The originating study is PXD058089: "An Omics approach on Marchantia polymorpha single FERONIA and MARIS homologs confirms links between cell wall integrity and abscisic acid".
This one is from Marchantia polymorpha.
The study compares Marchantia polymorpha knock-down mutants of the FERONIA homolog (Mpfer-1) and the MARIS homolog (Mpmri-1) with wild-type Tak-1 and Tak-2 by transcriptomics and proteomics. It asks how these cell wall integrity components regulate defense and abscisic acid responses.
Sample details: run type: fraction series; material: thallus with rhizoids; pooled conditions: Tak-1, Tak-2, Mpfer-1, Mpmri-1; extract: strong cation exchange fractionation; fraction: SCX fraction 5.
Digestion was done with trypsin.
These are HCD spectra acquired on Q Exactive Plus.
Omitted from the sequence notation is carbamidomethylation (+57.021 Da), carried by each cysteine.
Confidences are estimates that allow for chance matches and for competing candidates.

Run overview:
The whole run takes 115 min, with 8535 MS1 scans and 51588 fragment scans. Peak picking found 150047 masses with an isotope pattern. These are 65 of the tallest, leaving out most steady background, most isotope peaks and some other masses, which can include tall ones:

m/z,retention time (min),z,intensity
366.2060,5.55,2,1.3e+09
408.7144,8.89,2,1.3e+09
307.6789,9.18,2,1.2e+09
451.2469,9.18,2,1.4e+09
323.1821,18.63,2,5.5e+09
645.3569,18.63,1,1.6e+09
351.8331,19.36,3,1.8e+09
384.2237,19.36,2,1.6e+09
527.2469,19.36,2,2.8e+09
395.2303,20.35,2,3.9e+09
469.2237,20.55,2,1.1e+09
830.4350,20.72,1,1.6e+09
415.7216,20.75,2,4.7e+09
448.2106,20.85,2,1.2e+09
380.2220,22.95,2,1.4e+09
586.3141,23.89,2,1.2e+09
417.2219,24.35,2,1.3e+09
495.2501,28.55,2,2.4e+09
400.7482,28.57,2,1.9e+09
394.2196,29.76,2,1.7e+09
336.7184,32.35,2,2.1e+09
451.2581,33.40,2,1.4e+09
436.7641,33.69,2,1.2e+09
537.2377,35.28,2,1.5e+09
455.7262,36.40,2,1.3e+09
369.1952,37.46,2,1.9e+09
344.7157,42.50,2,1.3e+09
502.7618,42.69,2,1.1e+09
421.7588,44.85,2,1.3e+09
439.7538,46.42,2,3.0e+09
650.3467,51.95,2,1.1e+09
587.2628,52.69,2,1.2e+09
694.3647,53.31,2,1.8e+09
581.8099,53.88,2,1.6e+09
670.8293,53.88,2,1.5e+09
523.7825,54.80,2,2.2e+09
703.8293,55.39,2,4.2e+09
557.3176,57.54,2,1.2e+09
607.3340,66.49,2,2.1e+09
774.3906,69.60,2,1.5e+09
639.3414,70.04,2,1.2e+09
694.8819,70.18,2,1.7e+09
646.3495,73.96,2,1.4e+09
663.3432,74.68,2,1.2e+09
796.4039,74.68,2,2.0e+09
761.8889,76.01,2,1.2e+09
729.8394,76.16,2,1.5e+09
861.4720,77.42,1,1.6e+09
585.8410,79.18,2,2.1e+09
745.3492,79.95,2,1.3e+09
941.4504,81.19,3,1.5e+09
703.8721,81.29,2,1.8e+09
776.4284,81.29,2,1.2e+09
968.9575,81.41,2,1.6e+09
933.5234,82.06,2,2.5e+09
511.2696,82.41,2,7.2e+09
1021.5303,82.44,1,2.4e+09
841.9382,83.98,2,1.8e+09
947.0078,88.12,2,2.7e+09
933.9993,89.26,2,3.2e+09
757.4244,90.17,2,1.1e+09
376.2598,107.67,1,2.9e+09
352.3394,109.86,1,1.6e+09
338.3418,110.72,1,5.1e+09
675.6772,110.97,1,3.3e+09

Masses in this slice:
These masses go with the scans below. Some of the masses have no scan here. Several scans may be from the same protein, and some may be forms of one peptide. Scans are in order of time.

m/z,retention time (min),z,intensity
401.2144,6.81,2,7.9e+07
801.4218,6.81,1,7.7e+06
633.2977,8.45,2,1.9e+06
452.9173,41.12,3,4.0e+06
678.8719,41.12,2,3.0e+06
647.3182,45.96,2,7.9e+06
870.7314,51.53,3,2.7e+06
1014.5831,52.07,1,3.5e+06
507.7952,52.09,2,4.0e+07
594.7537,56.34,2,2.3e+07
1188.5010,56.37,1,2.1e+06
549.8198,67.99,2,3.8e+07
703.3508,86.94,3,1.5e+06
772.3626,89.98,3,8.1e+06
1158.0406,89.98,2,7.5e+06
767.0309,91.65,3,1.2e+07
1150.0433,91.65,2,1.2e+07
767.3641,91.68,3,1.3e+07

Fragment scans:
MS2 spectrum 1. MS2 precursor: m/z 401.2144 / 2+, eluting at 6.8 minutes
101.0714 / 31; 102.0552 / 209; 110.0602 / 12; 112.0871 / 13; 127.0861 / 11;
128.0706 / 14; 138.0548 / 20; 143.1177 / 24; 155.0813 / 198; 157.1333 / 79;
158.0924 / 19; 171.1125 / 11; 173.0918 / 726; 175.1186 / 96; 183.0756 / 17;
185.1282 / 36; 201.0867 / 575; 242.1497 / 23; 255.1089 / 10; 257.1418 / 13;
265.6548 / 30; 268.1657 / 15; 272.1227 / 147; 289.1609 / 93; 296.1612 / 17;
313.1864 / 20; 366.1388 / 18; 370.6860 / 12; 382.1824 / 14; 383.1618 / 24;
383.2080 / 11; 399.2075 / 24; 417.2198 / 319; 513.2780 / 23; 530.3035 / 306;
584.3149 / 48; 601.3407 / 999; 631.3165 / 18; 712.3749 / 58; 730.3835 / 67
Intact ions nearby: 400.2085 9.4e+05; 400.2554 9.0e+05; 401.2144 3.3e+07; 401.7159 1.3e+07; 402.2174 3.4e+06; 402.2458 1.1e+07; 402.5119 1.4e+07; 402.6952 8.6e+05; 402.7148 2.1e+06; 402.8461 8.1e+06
Assignment: AEALQNR
Probability: 0.99
Identified fragments:
imm. Q 101.0714
imm. E 102.0552
imm. R-NH3 112.0871
int AL-CO 157.1333
y(1)-NH3 158.0924
a(2) 173.0918
y(1) 175.1186
b(2)-H2O 183.0756
int AL 185.1282
b(2) 201.0867
int LQ 242.1497
y(4)-NH3++ 257.1418
y(4)++ 265.6548
b(3) 272.1227
y(2) 289.1609
int ALQ 313.1864
y(3)-H2O 399.2075
y(3) 417.2198
y(4)-NH3 513.2780
y(4) 530.3035
y(5)-NH3 584.3149
y(5) 601.3407
y(6)-H2O 712.3749
y(6) 730.3835

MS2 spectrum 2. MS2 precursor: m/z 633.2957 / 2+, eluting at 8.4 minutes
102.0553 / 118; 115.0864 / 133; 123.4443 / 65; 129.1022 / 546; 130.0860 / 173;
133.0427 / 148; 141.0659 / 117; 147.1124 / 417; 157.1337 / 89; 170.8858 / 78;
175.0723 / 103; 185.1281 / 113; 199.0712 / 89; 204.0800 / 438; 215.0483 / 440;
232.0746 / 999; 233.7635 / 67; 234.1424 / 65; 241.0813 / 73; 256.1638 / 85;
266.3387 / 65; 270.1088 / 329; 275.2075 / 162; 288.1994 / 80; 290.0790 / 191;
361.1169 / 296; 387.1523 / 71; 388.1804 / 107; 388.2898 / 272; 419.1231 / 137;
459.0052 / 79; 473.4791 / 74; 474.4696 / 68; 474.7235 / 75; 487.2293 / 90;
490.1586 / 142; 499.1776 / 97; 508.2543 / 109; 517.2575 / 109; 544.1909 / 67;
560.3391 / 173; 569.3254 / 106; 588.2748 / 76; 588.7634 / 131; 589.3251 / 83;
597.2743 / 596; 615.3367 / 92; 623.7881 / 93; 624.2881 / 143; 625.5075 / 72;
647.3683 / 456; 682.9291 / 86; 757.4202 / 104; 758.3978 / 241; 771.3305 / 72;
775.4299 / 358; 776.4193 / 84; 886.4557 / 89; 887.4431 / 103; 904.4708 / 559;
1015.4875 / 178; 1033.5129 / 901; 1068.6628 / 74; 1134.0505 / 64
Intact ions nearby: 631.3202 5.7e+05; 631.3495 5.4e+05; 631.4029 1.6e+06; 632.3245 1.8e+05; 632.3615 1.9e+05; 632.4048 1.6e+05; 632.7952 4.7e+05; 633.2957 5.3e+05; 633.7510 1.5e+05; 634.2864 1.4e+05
Assignment: unidentified

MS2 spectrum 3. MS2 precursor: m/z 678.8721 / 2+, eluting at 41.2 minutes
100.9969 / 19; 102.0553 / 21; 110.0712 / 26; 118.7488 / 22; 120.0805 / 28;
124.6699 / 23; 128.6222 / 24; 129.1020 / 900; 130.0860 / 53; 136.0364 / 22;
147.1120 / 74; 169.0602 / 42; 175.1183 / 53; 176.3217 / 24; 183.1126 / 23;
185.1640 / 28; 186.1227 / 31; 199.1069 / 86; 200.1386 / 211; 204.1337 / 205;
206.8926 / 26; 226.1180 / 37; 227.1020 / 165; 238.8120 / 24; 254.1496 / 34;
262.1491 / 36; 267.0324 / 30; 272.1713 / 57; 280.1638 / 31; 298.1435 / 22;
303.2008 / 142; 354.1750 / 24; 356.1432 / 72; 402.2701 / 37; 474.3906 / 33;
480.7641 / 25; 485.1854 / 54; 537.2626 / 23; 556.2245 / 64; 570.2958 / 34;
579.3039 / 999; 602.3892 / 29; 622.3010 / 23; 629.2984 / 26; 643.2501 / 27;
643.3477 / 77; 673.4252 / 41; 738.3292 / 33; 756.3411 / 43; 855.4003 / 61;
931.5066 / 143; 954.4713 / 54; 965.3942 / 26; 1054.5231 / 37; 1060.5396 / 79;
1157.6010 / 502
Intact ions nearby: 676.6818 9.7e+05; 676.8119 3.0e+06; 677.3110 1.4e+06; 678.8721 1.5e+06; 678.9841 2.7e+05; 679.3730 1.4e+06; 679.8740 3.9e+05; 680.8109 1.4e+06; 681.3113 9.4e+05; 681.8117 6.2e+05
Assignment: AKPEEEASLVVGK
Probability: 0.99
Identified fragments:
imm. E 102.0553
y(1)-H2O 129.1020
y(1)-NH3 130.0860
y(1) 147.1120
b(2)-NH3 183.1126
y(2)-H2O 186.1227
int PE-CO 199.1069
b(2) 200.1386
y(2) 204.1337
int PE 227.1020
b(3)-NH3 280.1638
y(3) 303.2008
int PEE 356.1432
y(4) 402.2701
int PEEE 485.1854
b(5)-H2O 537.2626
int PEEEA 556.2245
y(11)-H2O++ 570.2958
y(11)++ 579.3039
y(6) 602.3892
int PEEEAS 643.2501
y(12)++ 643.3477
y(7) 673.4252
b(7)-NH3 738.3292
y(9) 931.5066
y(10) 1060.5396
y(11) 1157.6010

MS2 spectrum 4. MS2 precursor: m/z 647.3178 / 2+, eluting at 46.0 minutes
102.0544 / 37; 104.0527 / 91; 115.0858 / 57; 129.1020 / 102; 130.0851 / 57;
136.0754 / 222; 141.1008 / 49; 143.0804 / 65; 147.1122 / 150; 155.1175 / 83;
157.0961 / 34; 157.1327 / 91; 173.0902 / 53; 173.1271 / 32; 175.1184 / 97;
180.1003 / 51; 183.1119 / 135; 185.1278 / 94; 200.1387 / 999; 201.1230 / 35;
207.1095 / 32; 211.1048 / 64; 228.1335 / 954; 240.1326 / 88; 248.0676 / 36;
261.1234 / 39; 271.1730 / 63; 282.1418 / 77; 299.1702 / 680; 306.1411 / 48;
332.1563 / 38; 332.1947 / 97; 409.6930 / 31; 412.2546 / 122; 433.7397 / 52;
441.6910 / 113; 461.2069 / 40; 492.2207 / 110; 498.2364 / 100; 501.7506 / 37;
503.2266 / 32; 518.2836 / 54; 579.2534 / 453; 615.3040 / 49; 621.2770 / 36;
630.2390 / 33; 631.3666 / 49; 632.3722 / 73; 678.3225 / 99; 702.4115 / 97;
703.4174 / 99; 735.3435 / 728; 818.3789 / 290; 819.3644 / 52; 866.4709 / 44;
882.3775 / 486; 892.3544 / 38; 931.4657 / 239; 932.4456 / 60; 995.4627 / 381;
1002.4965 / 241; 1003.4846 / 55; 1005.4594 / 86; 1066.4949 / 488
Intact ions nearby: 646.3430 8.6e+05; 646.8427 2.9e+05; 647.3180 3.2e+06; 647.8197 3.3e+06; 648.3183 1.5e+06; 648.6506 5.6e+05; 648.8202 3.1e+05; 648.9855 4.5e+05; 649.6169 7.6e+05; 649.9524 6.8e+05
Assignment: NLALM[+15.9949]GVSCGQK
Probability: 0.99
Identified fragments:
imm. M 104.0527
y(1)-H2O 129.1020
y(1)-NH3 130.0851
y(1) 147.1122
int GV 157.0961
int LA-CO 157.1327
int LA 185.1278
a(2) 200.1387
b(2)-NH3 211.1048
b(2) 228.1335
int SC 248.0676
int LM[+15.9949] 261.1234
a(3) 271.1730
b(3)-NH3 282.1418
b(3) 299.1702
y(3) 332.1947
y(8)-CH4SO++ 409.6930
b(4) 412.2546
y(8)++ 441.6910
y(4) 492.2207
y(9)++ 498.2364
y(5) 579.2534
y(6) 678.3225
y(7) 735.3435
y(8)-CH4SO 818.3789
y(8) 882.3775
y(9)-CH4SO 931.4657
y(9) 995.4627
y(10)-CH4SO 1002.4965
y(10) 1066.4949

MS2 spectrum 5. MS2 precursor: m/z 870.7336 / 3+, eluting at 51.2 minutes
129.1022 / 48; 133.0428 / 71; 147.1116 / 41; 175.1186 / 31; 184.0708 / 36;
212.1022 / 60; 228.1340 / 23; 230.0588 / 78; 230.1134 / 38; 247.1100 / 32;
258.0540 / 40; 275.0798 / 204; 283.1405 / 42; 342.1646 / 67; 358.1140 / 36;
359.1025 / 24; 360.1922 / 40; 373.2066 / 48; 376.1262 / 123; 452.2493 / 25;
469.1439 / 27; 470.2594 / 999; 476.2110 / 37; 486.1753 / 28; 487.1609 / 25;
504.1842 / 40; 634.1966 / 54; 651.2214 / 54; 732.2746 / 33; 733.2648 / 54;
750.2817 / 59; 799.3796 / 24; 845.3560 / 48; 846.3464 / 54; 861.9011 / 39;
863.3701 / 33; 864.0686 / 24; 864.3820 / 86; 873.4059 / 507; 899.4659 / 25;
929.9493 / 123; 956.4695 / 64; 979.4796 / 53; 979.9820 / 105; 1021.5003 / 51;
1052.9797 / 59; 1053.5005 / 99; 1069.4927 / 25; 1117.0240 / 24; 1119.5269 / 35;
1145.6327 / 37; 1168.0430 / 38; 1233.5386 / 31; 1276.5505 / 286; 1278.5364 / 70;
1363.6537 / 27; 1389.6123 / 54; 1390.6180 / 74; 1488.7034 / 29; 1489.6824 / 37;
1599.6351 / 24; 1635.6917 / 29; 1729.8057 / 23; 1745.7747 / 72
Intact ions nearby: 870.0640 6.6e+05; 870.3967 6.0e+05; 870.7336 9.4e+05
Assignment: CNTQM[+15.9949]VIPNATENYGASRDPPEK picked at isotope +2
Probability: 0.99
Identified fragments:
y(1)-H2O 129.1022
a(1) 133.0428
y(1) 147.1116
int PN 212.1022
int TQ 230.1134
int M[+15.9949]V 247.1100
b(2)-NH3 258.0540
b(2) 275.0798
int PNA 283.1405
b(3)-H2O 358.1140
b(3)-NH3 359.1025
int M[+15.9949]VI 360.1922
y(3) 373.2066
b(3) 376.1262
y(4)-H2O 452.2493
y(4) 470.2594
int TQM[+15.9949]V 476.2110
b(4)-H2O 486.1753
b(4)-NH3 487.1609
b(4) 504.1842
b(5)-NH3 634.1966
b(5) 651.2214
b(6)-H2O 732.2746
b(6)-NH3 733.2648
b(6) 750.2817
b(7)-H2O 845.3560
b(7)-NH3 846.3464
b(7) 863.3701
precursor-H2O+++ 864.0686
precursor-NH3+++ 864.3820
y(16)++ 873.4059
y(8) 899.4659
y(17)++ 929.9493
y(9) 956.4695
y(18)++ 979.4796
y(18)++ iso1 979.9820
y(19)++ 1052.9797
y(20)++ 1117.0240
y(10) 1119.5269
b(14)-NH3 1635.6917
y(16) 1745.7747

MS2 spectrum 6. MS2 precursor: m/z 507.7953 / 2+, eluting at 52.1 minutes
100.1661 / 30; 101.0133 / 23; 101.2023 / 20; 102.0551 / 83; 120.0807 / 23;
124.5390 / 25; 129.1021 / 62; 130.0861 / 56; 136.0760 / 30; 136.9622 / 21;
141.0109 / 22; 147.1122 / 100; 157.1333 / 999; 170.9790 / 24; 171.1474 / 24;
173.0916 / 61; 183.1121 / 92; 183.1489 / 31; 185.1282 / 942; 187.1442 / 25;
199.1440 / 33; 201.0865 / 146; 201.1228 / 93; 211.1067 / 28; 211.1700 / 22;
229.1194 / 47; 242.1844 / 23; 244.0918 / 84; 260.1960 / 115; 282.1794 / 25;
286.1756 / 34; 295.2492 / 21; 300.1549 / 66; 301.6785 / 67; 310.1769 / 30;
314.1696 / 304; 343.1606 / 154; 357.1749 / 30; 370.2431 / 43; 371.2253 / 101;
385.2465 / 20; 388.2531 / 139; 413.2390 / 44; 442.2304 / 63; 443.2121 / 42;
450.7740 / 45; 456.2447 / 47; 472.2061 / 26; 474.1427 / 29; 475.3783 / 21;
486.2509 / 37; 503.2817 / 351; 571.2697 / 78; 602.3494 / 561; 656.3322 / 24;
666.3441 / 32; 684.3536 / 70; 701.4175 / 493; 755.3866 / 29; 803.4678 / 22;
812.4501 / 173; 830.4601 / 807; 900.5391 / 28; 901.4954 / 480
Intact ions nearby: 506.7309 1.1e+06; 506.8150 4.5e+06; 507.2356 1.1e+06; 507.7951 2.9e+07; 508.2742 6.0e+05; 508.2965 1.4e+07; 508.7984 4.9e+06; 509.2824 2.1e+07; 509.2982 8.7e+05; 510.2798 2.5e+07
Assignment: LAEVVDQIK
Probability: 0.99
Identified fragments:
imm. E 102.0551
y(1)-H2O 129.1021
y(1)-NH3 130.0861
y(1) 147.1122
a(2) 157.1333
int VV-CO 171.1474
int AE-CO 173.0916
b(2) 185.1282
int VV 199.1440
int AE 201.0865
int EV-CO 201.1228
int EV-H2O 211.1067
int EV 229.1194
y(2)-H2O 242.1844
int DQ 244.0918
y(2) 260.1960
a(3) 286.1756
int AEV 300.1549
y(5)++ 301.6785
b(3) 314.1696
int VDQ 343.1606
int DQI 357.1749
y(3)-H2O 370.2431
y(3)-NH3 371.2253
a(4) 385.2465
y(3) 388.2531
b(4) 413.2390
int VVDQ 442.2304
int EVVD 443.2121
int VDQI 456.2447
y(4)-NH3 486.2509
y(4) 503.2817
y(5) 602.3494
y(6) 701.4175
b(7) 755.3866
y(7)-H2O 812.4501
y(7) 830.4601
y(8) 901.4954

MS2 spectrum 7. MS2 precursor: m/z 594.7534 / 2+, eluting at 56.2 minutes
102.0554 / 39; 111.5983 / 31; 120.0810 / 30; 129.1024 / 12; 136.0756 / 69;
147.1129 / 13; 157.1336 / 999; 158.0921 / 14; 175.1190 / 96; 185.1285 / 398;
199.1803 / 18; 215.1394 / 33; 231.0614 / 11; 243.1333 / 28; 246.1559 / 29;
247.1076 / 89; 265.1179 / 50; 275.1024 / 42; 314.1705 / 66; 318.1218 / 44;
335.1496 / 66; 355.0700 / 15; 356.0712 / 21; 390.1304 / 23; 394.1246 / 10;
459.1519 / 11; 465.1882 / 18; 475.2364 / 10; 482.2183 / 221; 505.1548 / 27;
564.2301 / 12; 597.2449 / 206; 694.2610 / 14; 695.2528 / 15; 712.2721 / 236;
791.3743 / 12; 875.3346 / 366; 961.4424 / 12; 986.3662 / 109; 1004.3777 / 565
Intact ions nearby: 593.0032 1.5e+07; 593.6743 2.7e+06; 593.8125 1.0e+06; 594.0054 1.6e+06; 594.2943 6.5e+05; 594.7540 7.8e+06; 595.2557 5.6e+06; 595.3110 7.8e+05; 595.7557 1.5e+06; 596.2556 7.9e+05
Assignment: AIEYDDFCR
Probability: 0.99
Identified fragments:
imm. E 102.0554
imm. F 120.0810
imm. Y 136.0756
a(2) 157.1336
y(1)-NH3 158.0921
y(1) 175.1190
b(2) 185.1285
int IE-CO 215.1394
int DD 231.0614
int IE 243.1333
b(3) 314.1705
y(2)-NH3 318.1218
y(2) 335.1496
int YDD 394.1246
y(3)-NH3 465.1882
y(3) 482.2183
y(4) 597.2449
y(5)-H2O 694.2610
y(5) 712.2721
y(6) 875.3346
y(7)-H2O 986.3662
y(7) 1004.3777

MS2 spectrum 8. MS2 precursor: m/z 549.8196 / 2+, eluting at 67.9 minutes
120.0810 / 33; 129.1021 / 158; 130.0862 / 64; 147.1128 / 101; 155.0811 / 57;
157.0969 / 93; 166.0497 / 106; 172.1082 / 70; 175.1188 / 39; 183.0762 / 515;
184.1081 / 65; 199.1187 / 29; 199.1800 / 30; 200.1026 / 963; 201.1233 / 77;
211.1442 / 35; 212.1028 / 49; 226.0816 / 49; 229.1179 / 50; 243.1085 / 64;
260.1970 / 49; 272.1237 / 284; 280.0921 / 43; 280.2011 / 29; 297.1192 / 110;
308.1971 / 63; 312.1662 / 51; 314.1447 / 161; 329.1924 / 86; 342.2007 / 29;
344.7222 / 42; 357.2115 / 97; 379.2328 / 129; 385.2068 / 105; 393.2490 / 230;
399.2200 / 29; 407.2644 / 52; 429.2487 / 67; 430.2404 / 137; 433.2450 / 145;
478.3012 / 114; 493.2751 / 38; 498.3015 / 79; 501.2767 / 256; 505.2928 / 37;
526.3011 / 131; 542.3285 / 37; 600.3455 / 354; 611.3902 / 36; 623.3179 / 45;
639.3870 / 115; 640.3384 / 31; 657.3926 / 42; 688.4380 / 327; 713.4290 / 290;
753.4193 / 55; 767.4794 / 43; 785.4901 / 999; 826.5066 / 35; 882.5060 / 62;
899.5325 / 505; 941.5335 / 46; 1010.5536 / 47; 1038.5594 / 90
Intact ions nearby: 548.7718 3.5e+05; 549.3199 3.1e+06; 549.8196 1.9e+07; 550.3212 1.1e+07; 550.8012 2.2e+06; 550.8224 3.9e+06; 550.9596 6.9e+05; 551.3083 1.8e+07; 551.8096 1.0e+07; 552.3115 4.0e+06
Assignment: AQNPPIAFIK
Probability: 0.99
Identified fragments:
imm. F 120.0810
y(1)-H2O 129.1021
y(1)-NH3 130.0862
y(1) 147.1128
a(2) 172.1082
b(2)-NH3 183.0762
int NP-CO 184.1081
b(2) 200.1026
int PI 211.1442
int NP 212.1028
int QN 243.1085
y(2) 260.1970
b(3)-NH3 297.1192
int PPI 308.1971
b(3) 314.1447
y(6)++ 344.7222
int PPIA 379.2328
y(7)++ 393.2490
y(3) 407.2644
int PIAF 429.2487
y(4) 478.3012
int PPIAF 526.3011
int PIAFI 542.3285
int PPIAFI 639.3870
y(6) 688.4380
y(7) 785.4901
y(8)-NH3 882.5060
y(8) 899.5325

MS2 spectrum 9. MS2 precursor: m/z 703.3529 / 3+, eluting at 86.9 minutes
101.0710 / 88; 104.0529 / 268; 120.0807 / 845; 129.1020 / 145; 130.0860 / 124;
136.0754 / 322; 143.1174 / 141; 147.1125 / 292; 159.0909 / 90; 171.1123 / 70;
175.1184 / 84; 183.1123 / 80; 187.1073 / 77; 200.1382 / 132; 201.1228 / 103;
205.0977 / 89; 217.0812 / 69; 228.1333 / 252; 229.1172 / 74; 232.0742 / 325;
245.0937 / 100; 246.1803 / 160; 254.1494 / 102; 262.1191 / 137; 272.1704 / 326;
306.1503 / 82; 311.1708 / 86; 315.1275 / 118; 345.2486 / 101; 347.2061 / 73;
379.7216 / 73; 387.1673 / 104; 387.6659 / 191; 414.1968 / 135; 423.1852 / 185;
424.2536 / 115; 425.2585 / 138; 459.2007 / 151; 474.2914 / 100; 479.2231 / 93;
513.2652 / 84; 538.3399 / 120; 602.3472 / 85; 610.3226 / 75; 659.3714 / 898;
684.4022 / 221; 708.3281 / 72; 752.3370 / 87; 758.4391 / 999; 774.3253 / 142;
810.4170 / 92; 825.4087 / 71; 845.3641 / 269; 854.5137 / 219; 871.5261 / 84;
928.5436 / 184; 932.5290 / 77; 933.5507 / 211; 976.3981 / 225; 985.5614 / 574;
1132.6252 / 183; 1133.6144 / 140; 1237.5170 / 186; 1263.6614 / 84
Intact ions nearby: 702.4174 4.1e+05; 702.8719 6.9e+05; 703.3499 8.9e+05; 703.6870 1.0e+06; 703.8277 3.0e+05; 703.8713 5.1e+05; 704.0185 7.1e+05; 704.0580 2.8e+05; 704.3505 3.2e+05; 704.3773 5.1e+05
Assignment: ACLNPM[+15.9949]AAMFGGIVGQEVVK
Probability: 0.99
Identified fragments:
imm. Q 101.0710
imm. M 104.0529
imm. F 120.0807
y(1)-H2O 129.1020
y(1)-NH3 130.0860
int GI-CO 143.1174
y(1) 147.1125
int GI 171.1123
int LN-CO 200.1382
int EV-CO 201.1228
int FG 205.0977
int LN 228.1333
int EV 229.1172
b(2) 232.0742
int PM[+15.9949] 245.0937
y(2) 246.1803
int FGG 262.1191
int GQE 315.1275
y(3) 345.2486
y(7)++ 379.7216
int PM[+15.9949]AA 387.1673
int VGQE 414.1968
b(4) 459.2007
y(4) 474.2914
y(5) 602.3472
y(6) 659.3714
y(7) 758.4391
b(7) 774.3253
b(8) 845.3641
y(8) 871.5261
y(9) 928.5436
b(9) 976.3981
y(10) 985.5614
y(11) 1132.6252
b(12) 1237.5170
y(12) 1263.6614

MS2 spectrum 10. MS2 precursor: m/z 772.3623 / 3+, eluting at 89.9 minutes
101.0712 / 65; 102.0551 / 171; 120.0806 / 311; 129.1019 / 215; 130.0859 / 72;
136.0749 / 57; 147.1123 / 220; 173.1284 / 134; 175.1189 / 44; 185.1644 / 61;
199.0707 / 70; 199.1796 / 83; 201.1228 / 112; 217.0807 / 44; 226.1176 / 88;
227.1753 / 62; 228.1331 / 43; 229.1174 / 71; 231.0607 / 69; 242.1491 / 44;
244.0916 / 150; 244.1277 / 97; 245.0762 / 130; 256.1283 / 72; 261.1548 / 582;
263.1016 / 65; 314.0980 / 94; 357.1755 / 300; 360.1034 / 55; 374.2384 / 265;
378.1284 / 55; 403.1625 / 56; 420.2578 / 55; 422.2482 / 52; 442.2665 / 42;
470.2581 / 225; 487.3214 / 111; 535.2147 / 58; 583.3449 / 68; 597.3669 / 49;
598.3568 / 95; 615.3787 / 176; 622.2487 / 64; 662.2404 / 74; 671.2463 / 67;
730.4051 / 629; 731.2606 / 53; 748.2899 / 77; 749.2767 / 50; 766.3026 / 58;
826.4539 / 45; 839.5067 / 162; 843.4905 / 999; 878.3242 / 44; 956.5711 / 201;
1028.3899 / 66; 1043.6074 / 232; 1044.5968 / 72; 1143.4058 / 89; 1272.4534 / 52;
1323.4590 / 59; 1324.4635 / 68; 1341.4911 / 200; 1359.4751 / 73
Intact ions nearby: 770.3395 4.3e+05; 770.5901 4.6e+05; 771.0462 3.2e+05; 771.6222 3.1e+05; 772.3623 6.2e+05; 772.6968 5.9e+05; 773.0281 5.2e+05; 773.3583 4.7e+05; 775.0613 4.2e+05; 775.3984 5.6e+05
Assignment: ATTM[+15.9949]NSGSFDDESIIDQLINK
Probability: 0.99
Identified fragments:
imm. Q 101.0712
imm. E 102.0551
imm. F 120.0806
y(1)-H2O 129.1019
y(1)-NH3 130.0859
y(1) 147.1123
int SI-CO 173.1284
int ES-H2O 199.0707
int II-CO 199.1796
int SI 201.1228
int ES 217.0807
int II 227.1753
int IN 228.1331
int ID 229.1174
int DD 231.0607
int QL 242.1491
int DQ 244.0916
y(2)-NH3 244.1277
int DE 245.0762
b(3)-H2O 256.1283
y(2) 261.1548
int FD 263.1016
b(4)-CH4SO 357.1755
int DDE 360.1034
y(3) 374.2384
int FDD 378.1284
b(4)-H2O 403.1625
y(7)++ 422.2482
int IIDQ 470.2581
y(4) 487.3214
b(5) 535.2147
y(5)-NH3 598.3568
y(5) 615.3787
b(6) 622.2487
b(7)-NH3 662.2404
y(6) 730.4051
b(8)-H2O 748.2899
b(8)-NH3 749.2767
b(8) 766.3026
y(7)-NH3 826.4539
y(7) 843.4905
y(8) 956.5711
b(10) 1028.3899
y(9) 1043.6074
b(12) 1272.4534
b(13)-H2O 1341.4911

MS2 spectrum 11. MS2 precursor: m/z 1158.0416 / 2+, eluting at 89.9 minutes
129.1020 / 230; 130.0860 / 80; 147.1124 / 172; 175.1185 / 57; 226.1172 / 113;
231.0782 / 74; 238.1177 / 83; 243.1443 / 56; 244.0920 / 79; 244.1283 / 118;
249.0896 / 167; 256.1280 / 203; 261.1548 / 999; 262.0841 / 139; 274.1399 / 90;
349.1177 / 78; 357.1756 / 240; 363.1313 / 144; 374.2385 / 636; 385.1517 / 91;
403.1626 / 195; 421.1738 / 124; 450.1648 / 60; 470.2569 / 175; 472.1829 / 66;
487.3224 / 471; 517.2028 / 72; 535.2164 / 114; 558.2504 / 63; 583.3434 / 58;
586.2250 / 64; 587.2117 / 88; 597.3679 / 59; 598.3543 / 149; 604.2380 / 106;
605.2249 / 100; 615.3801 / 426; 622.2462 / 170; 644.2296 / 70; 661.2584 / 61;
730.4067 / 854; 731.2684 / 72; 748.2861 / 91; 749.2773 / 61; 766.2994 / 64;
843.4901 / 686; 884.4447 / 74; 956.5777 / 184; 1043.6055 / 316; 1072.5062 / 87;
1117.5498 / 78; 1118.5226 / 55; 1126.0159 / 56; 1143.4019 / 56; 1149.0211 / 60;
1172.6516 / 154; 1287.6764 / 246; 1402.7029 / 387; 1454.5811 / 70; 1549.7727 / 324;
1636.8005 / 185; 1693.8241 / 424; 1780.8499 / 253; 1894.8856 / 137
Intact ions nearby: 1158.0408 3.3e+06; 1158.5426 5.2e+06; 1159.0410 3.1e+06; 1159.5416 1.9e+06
The same neutral mass as scan 10, at another charge and at about the same time. The peaks in common include that scan's y(2), y(3), y(4), y(5), y(6), y(7), y(8) and y(9).
Assignment: ATTM[+15.9949]NSGSFDDESIIDQLINK
Probability: 0.99
Identified fragments:
y(1)-H2O 129.1020
y(1)-NH3 130.0860
y(1) 147.1124
int TM[+15.9949]-H2O 231.0782
y(2)-H2O 243.1443
int DQ 244.0920
y(2)-NH3 244.1283
int TM[+15.9949] 249.0896
b(3)-H2O 256.1280
y(2) 261.1548
int M[+15.9949]N 262.0841
b(3) 274.1399
int M[+15.9949]NS 349.1177
b(4)-CH4SO 357.1756
int TM[+15.9949]N 363.1313
y(3) 374.2385
b(4)-H2O 403.1626
b(4) 421.1738
int TM[+15.9949]NS 450.1648
int IIDQ 470.2569
y(4) 487.3224
b(5)-H2O 517.2028
b(5) 535.2164
b(6)-CH4SO 558.2504
y(5)-NH3 598.3543
b(6)-H2O 604.2380
b(6)-NH3 605.2249
y(5) 615.3801
b(6) 622.2462
b(7)-H2O 661.2584
y(6) 730.4067
b(8)-H2O 748.2861
b(8)-NH3 749.2773
b(8) 766.2994
y(7) 843.4901
y(8) 956.5777
y(9) 1043.6055
precursor-H2O++ 1149.0211
y(10) 1172.6516
y(11) 1287.6764
y(12) 1402.7029
b(14)-H2O 1454.5811
y(13) 1549.7727
y(14) 1636.8005
y(15) 1693.8241
y(16) 1780.8499
y(17) 1894.8856

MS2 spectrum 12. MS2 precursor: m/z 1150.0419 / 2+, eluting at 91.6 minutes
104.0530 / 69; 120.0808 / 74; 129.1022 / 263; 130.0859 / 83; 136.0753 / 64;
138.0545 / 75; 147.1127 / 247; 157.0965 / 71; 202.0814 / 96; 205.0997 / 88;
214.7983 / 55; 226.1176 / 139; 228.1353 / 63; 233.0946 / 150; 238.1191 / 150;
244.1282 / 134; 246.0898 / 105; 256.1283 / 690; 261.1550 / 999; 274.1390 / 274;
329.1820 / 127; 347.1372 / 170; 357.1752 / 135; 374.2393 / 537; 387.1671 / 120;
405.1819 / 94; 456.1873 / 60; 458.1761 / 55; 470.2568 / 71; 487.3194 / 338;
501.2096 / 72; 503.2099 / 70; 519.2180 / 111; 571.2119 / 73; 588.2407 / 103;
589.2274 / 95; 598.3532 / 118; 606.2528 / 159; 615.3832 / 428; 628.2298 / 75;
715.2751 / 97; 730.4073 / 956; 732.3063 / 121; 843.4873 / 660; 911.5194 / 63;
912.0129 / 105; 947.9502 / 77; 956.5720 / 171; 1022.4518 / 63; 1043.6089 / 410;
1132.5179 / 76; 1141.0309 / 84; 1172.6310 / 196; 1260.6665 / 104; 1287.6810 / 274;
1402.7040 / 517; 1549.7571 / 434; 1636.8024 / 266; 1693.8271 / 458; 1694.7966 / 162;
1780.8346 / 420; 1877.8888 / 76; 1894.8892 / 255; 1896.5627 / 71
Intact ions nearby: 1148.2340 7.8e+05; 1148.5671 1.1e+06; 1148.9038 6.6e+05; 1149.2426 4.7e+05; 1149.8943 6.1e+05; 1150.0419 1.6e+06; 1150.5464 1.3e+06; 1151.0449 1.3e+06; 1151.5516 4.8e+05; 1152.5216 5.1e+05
Compared with scan 10, the neutral mass is about 16.00 Da lighter. Recurring here: that scan's y(2), y(3), y(4), y(5), y(6), y(7), y(8) and y(9). Moved by the same mass: that scan's b(5) to 519.2180, b(6) to 606.2528.
Assignment: ATTMNSGSFDDESIIDQLINK
Probability: 0.99
Identified fragments:
imm. M 104.0530
imm. F 120.0808
y(1)-H2O 129.1022
y(1)-NH3 130.0859
y(1) 147.1127
int NS 202.0814
int TM-CO 205.0997
int IN 228.1353
int TM 233.0946
y(2)-NH3 244.1282
int MN 246.0898
b(3)-H2O 256.1283
y(2) 261.1550
b(3) 274.1390
int TMN 347.1372
int IDQ 357.1752
y(3) 374.2393
b(4)-H2O 387.1671
b(4) 405.1819
int IIDQ 470.2568
y(4) 487.3194
b(5)-H2O 501.2096
b(5) 519.2180
b(6)-H2O 588.2407
b(6)-NH3 589.2274
y(5)-NH3 598.3532
b(6) 606.2528
y(5) 615.3832
y(6) 730.4073
b(8)-H2O 732.3063
y(7) 843.4873
y(17)++ 947.9502
y(8) 956.5720
y(9) 1043.6089
precursor-H2O++ 1141.0309
y(10) 1172.6310
y(11) 1287.6810
y(12) 1402.7040
y(13) 1549.7571
y(14) 1636.8024
y(15) 1693.8271
y(16) 1780.8346
y(17)-NH3 1877.8888
y(17) 1894.8892

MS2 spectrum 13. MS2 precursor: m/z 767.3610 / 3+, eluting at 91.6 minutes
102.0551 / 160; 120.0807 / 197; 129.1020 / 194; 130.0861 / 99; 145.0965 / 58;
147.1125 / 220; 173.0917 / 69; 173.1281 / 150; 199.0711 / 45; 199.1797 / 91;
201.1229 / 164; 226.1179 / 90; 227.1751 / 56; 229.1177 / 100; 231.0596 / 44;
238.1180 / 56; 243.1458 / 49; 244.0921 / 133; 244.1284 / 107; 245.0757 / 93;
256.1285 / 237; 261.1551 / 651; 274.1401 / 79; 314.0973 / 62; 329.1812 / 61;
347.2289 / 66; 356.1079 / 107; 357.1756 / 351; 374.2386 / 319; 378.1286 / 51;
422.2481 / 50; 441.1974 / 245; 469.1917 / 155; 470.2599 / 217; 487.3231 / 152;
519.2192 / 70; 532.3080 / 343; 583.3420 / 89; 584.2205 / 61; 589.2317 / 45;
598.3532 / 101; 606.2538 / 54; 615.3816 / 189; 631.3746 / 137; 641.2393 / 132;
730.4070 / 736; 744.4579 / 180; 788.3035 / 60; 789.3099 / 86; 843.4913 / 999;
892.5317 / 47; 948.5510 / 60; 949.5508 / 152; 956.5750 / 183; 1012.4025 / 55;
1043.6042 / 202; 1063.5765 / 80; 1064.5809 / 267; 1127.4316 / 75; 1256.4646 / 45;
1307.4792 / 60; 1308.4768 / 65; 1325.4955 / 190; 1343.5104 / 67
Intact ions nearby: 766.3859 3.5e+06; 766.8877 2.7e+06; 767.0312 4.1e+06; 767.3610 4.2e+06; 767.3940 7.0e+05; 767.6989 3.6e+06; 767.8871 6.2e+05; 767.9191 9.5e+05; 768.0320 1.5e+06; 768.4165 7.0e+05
Assignment: ATTMNSGSFDDESIIDQLINK picked at isotope +1
Probability: 0.99
Identified fragments:
imm. E 102.0551
imm. F 120.0807
y(1)-H2O 129.1020
y(1)-NH3 130.0861
a(2) 145.0965
y(1) 147.1125
b(2) 173.0917
int SI-CO 173.1281
int II-CO 199.1797
int SI 201.1229
int II 227.1751
int ID 229.1177
int DD 231.0596
y(2)-H2O 243.1458
int DQ 244.0921
y(2)-NH3 244.1284
int DE 245.0757
b(3)-H2O 256.1285
y(2) 261.1551
b(3) 274.1401
int IDQ 357.1756
y(3) 374.2386
int FDD 378.1286
y(7)++ 422.2481
int IIDQ 470.2599
y(4) 487.3231
b(5) 519.2192
b(6)-NH3 589.2317
y(5)-NH3 598.3532
b(6) 606.2538
y(5) 615.3816
y(6) 730.4070
y(7) 843.4913
y(8) 956.5750
b(10) 1012.4025
y(9) 1043.6042
b(11) 1127.4316
b(12) 1256.4646
b(13)-H2O 1325.4955
b(13) 1343.5104

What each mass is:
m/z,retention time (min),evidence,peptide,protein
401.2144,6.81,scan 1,AEALQNR,E1 ubiquitin-activating enzyme (A0A176VKI0)
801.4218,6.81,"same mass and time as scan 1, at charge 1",AEALQNR,E1 ubiquitin-activating enzyme (A0A176VKI0)
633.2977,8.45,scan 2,unknown,-
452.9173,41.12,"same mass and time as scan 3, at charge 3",AKPEEEASLVVGK,E1 ubiquitin-activating enzyme (A0A176VKI0)
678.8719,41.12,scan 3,AKPEEEASLVVGK,E1 ubiquitin-activating enzyme (A0A176VKI0)
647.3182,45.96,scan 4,NLALM[+15.9949]GVSCGQK,E1 ubiquitin-activating enzyme (A0A176VKI0)
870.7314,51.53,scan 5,CNTQM[+15.9949]VIPNATENYGASRDPPEK picked at isotope +2,E1 ubiquitin-activating enzyme (A0A176VKI0)
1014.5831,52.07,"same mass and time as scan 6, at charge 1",LAEVVDQIK,E1 ubiquitin-activating enzyme (A0A176VKI0)
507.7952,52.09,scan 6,LAEVVDQIK,E1 ubiquitin-activating enzyme (A0A176VKI0)
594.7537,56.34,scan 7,AIEYDDFCR,E1 ubiquitin-activating enzyme (A0A176VKI0)
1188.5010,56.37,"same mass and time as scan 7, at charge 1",AIEYDDFCR,E1 ubiquitin-activating enzyme (A0A176VKI0)
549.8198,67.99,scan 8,AQNPPIAFIK,E1 ubiquitin-activating enzyme (A0A176VKI0)
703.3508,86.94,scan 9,ACLNPM[+15.9949]AAMFGGIVGQEVVK,E1 ubiquitin-activating enzyme (A0A176VKI0)
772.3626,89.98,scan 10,ATTM[+15.9949]NSGSFDDESIIDQLINK,E1 ubiquitin-activating enzyme (A0A176VKI0)
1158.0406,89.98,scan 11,ATTM[+15.9949]NSGSFDDESIIDQLINK,E1 ubiquitin-activating enzyme (A0A176VKI0)
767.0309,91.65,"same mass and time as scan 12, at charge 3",ATTMNSGSFDDESIIDQLINK,E1 ubiquitin-activating enzyme (A0A176VKI0)
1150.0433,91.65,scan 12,ATTMNSGSFDDESIIDQLINK,E1 ubiquitin-activating enzyme (A0A176VKI0)
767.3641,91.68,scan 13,ATTMNSGSFDDESIIDQLINK picked at isotope +1,E1 ubiquitin-activating enzyme (A0A176VKI0)

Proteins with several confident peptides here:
- Scans 1, 3, 4, 5, 6, 7, 8, 9, 10, 11, 12 and 13: 9 peptides of E1 ubiquitin-activating enzyme (AXG93_421s1070, A0A176VKI0). These scans cover residues 20-32, 171-189, 394-413, 486-497, 545-551, 605-627, 791-799 and 817-837 of its 1055 residues.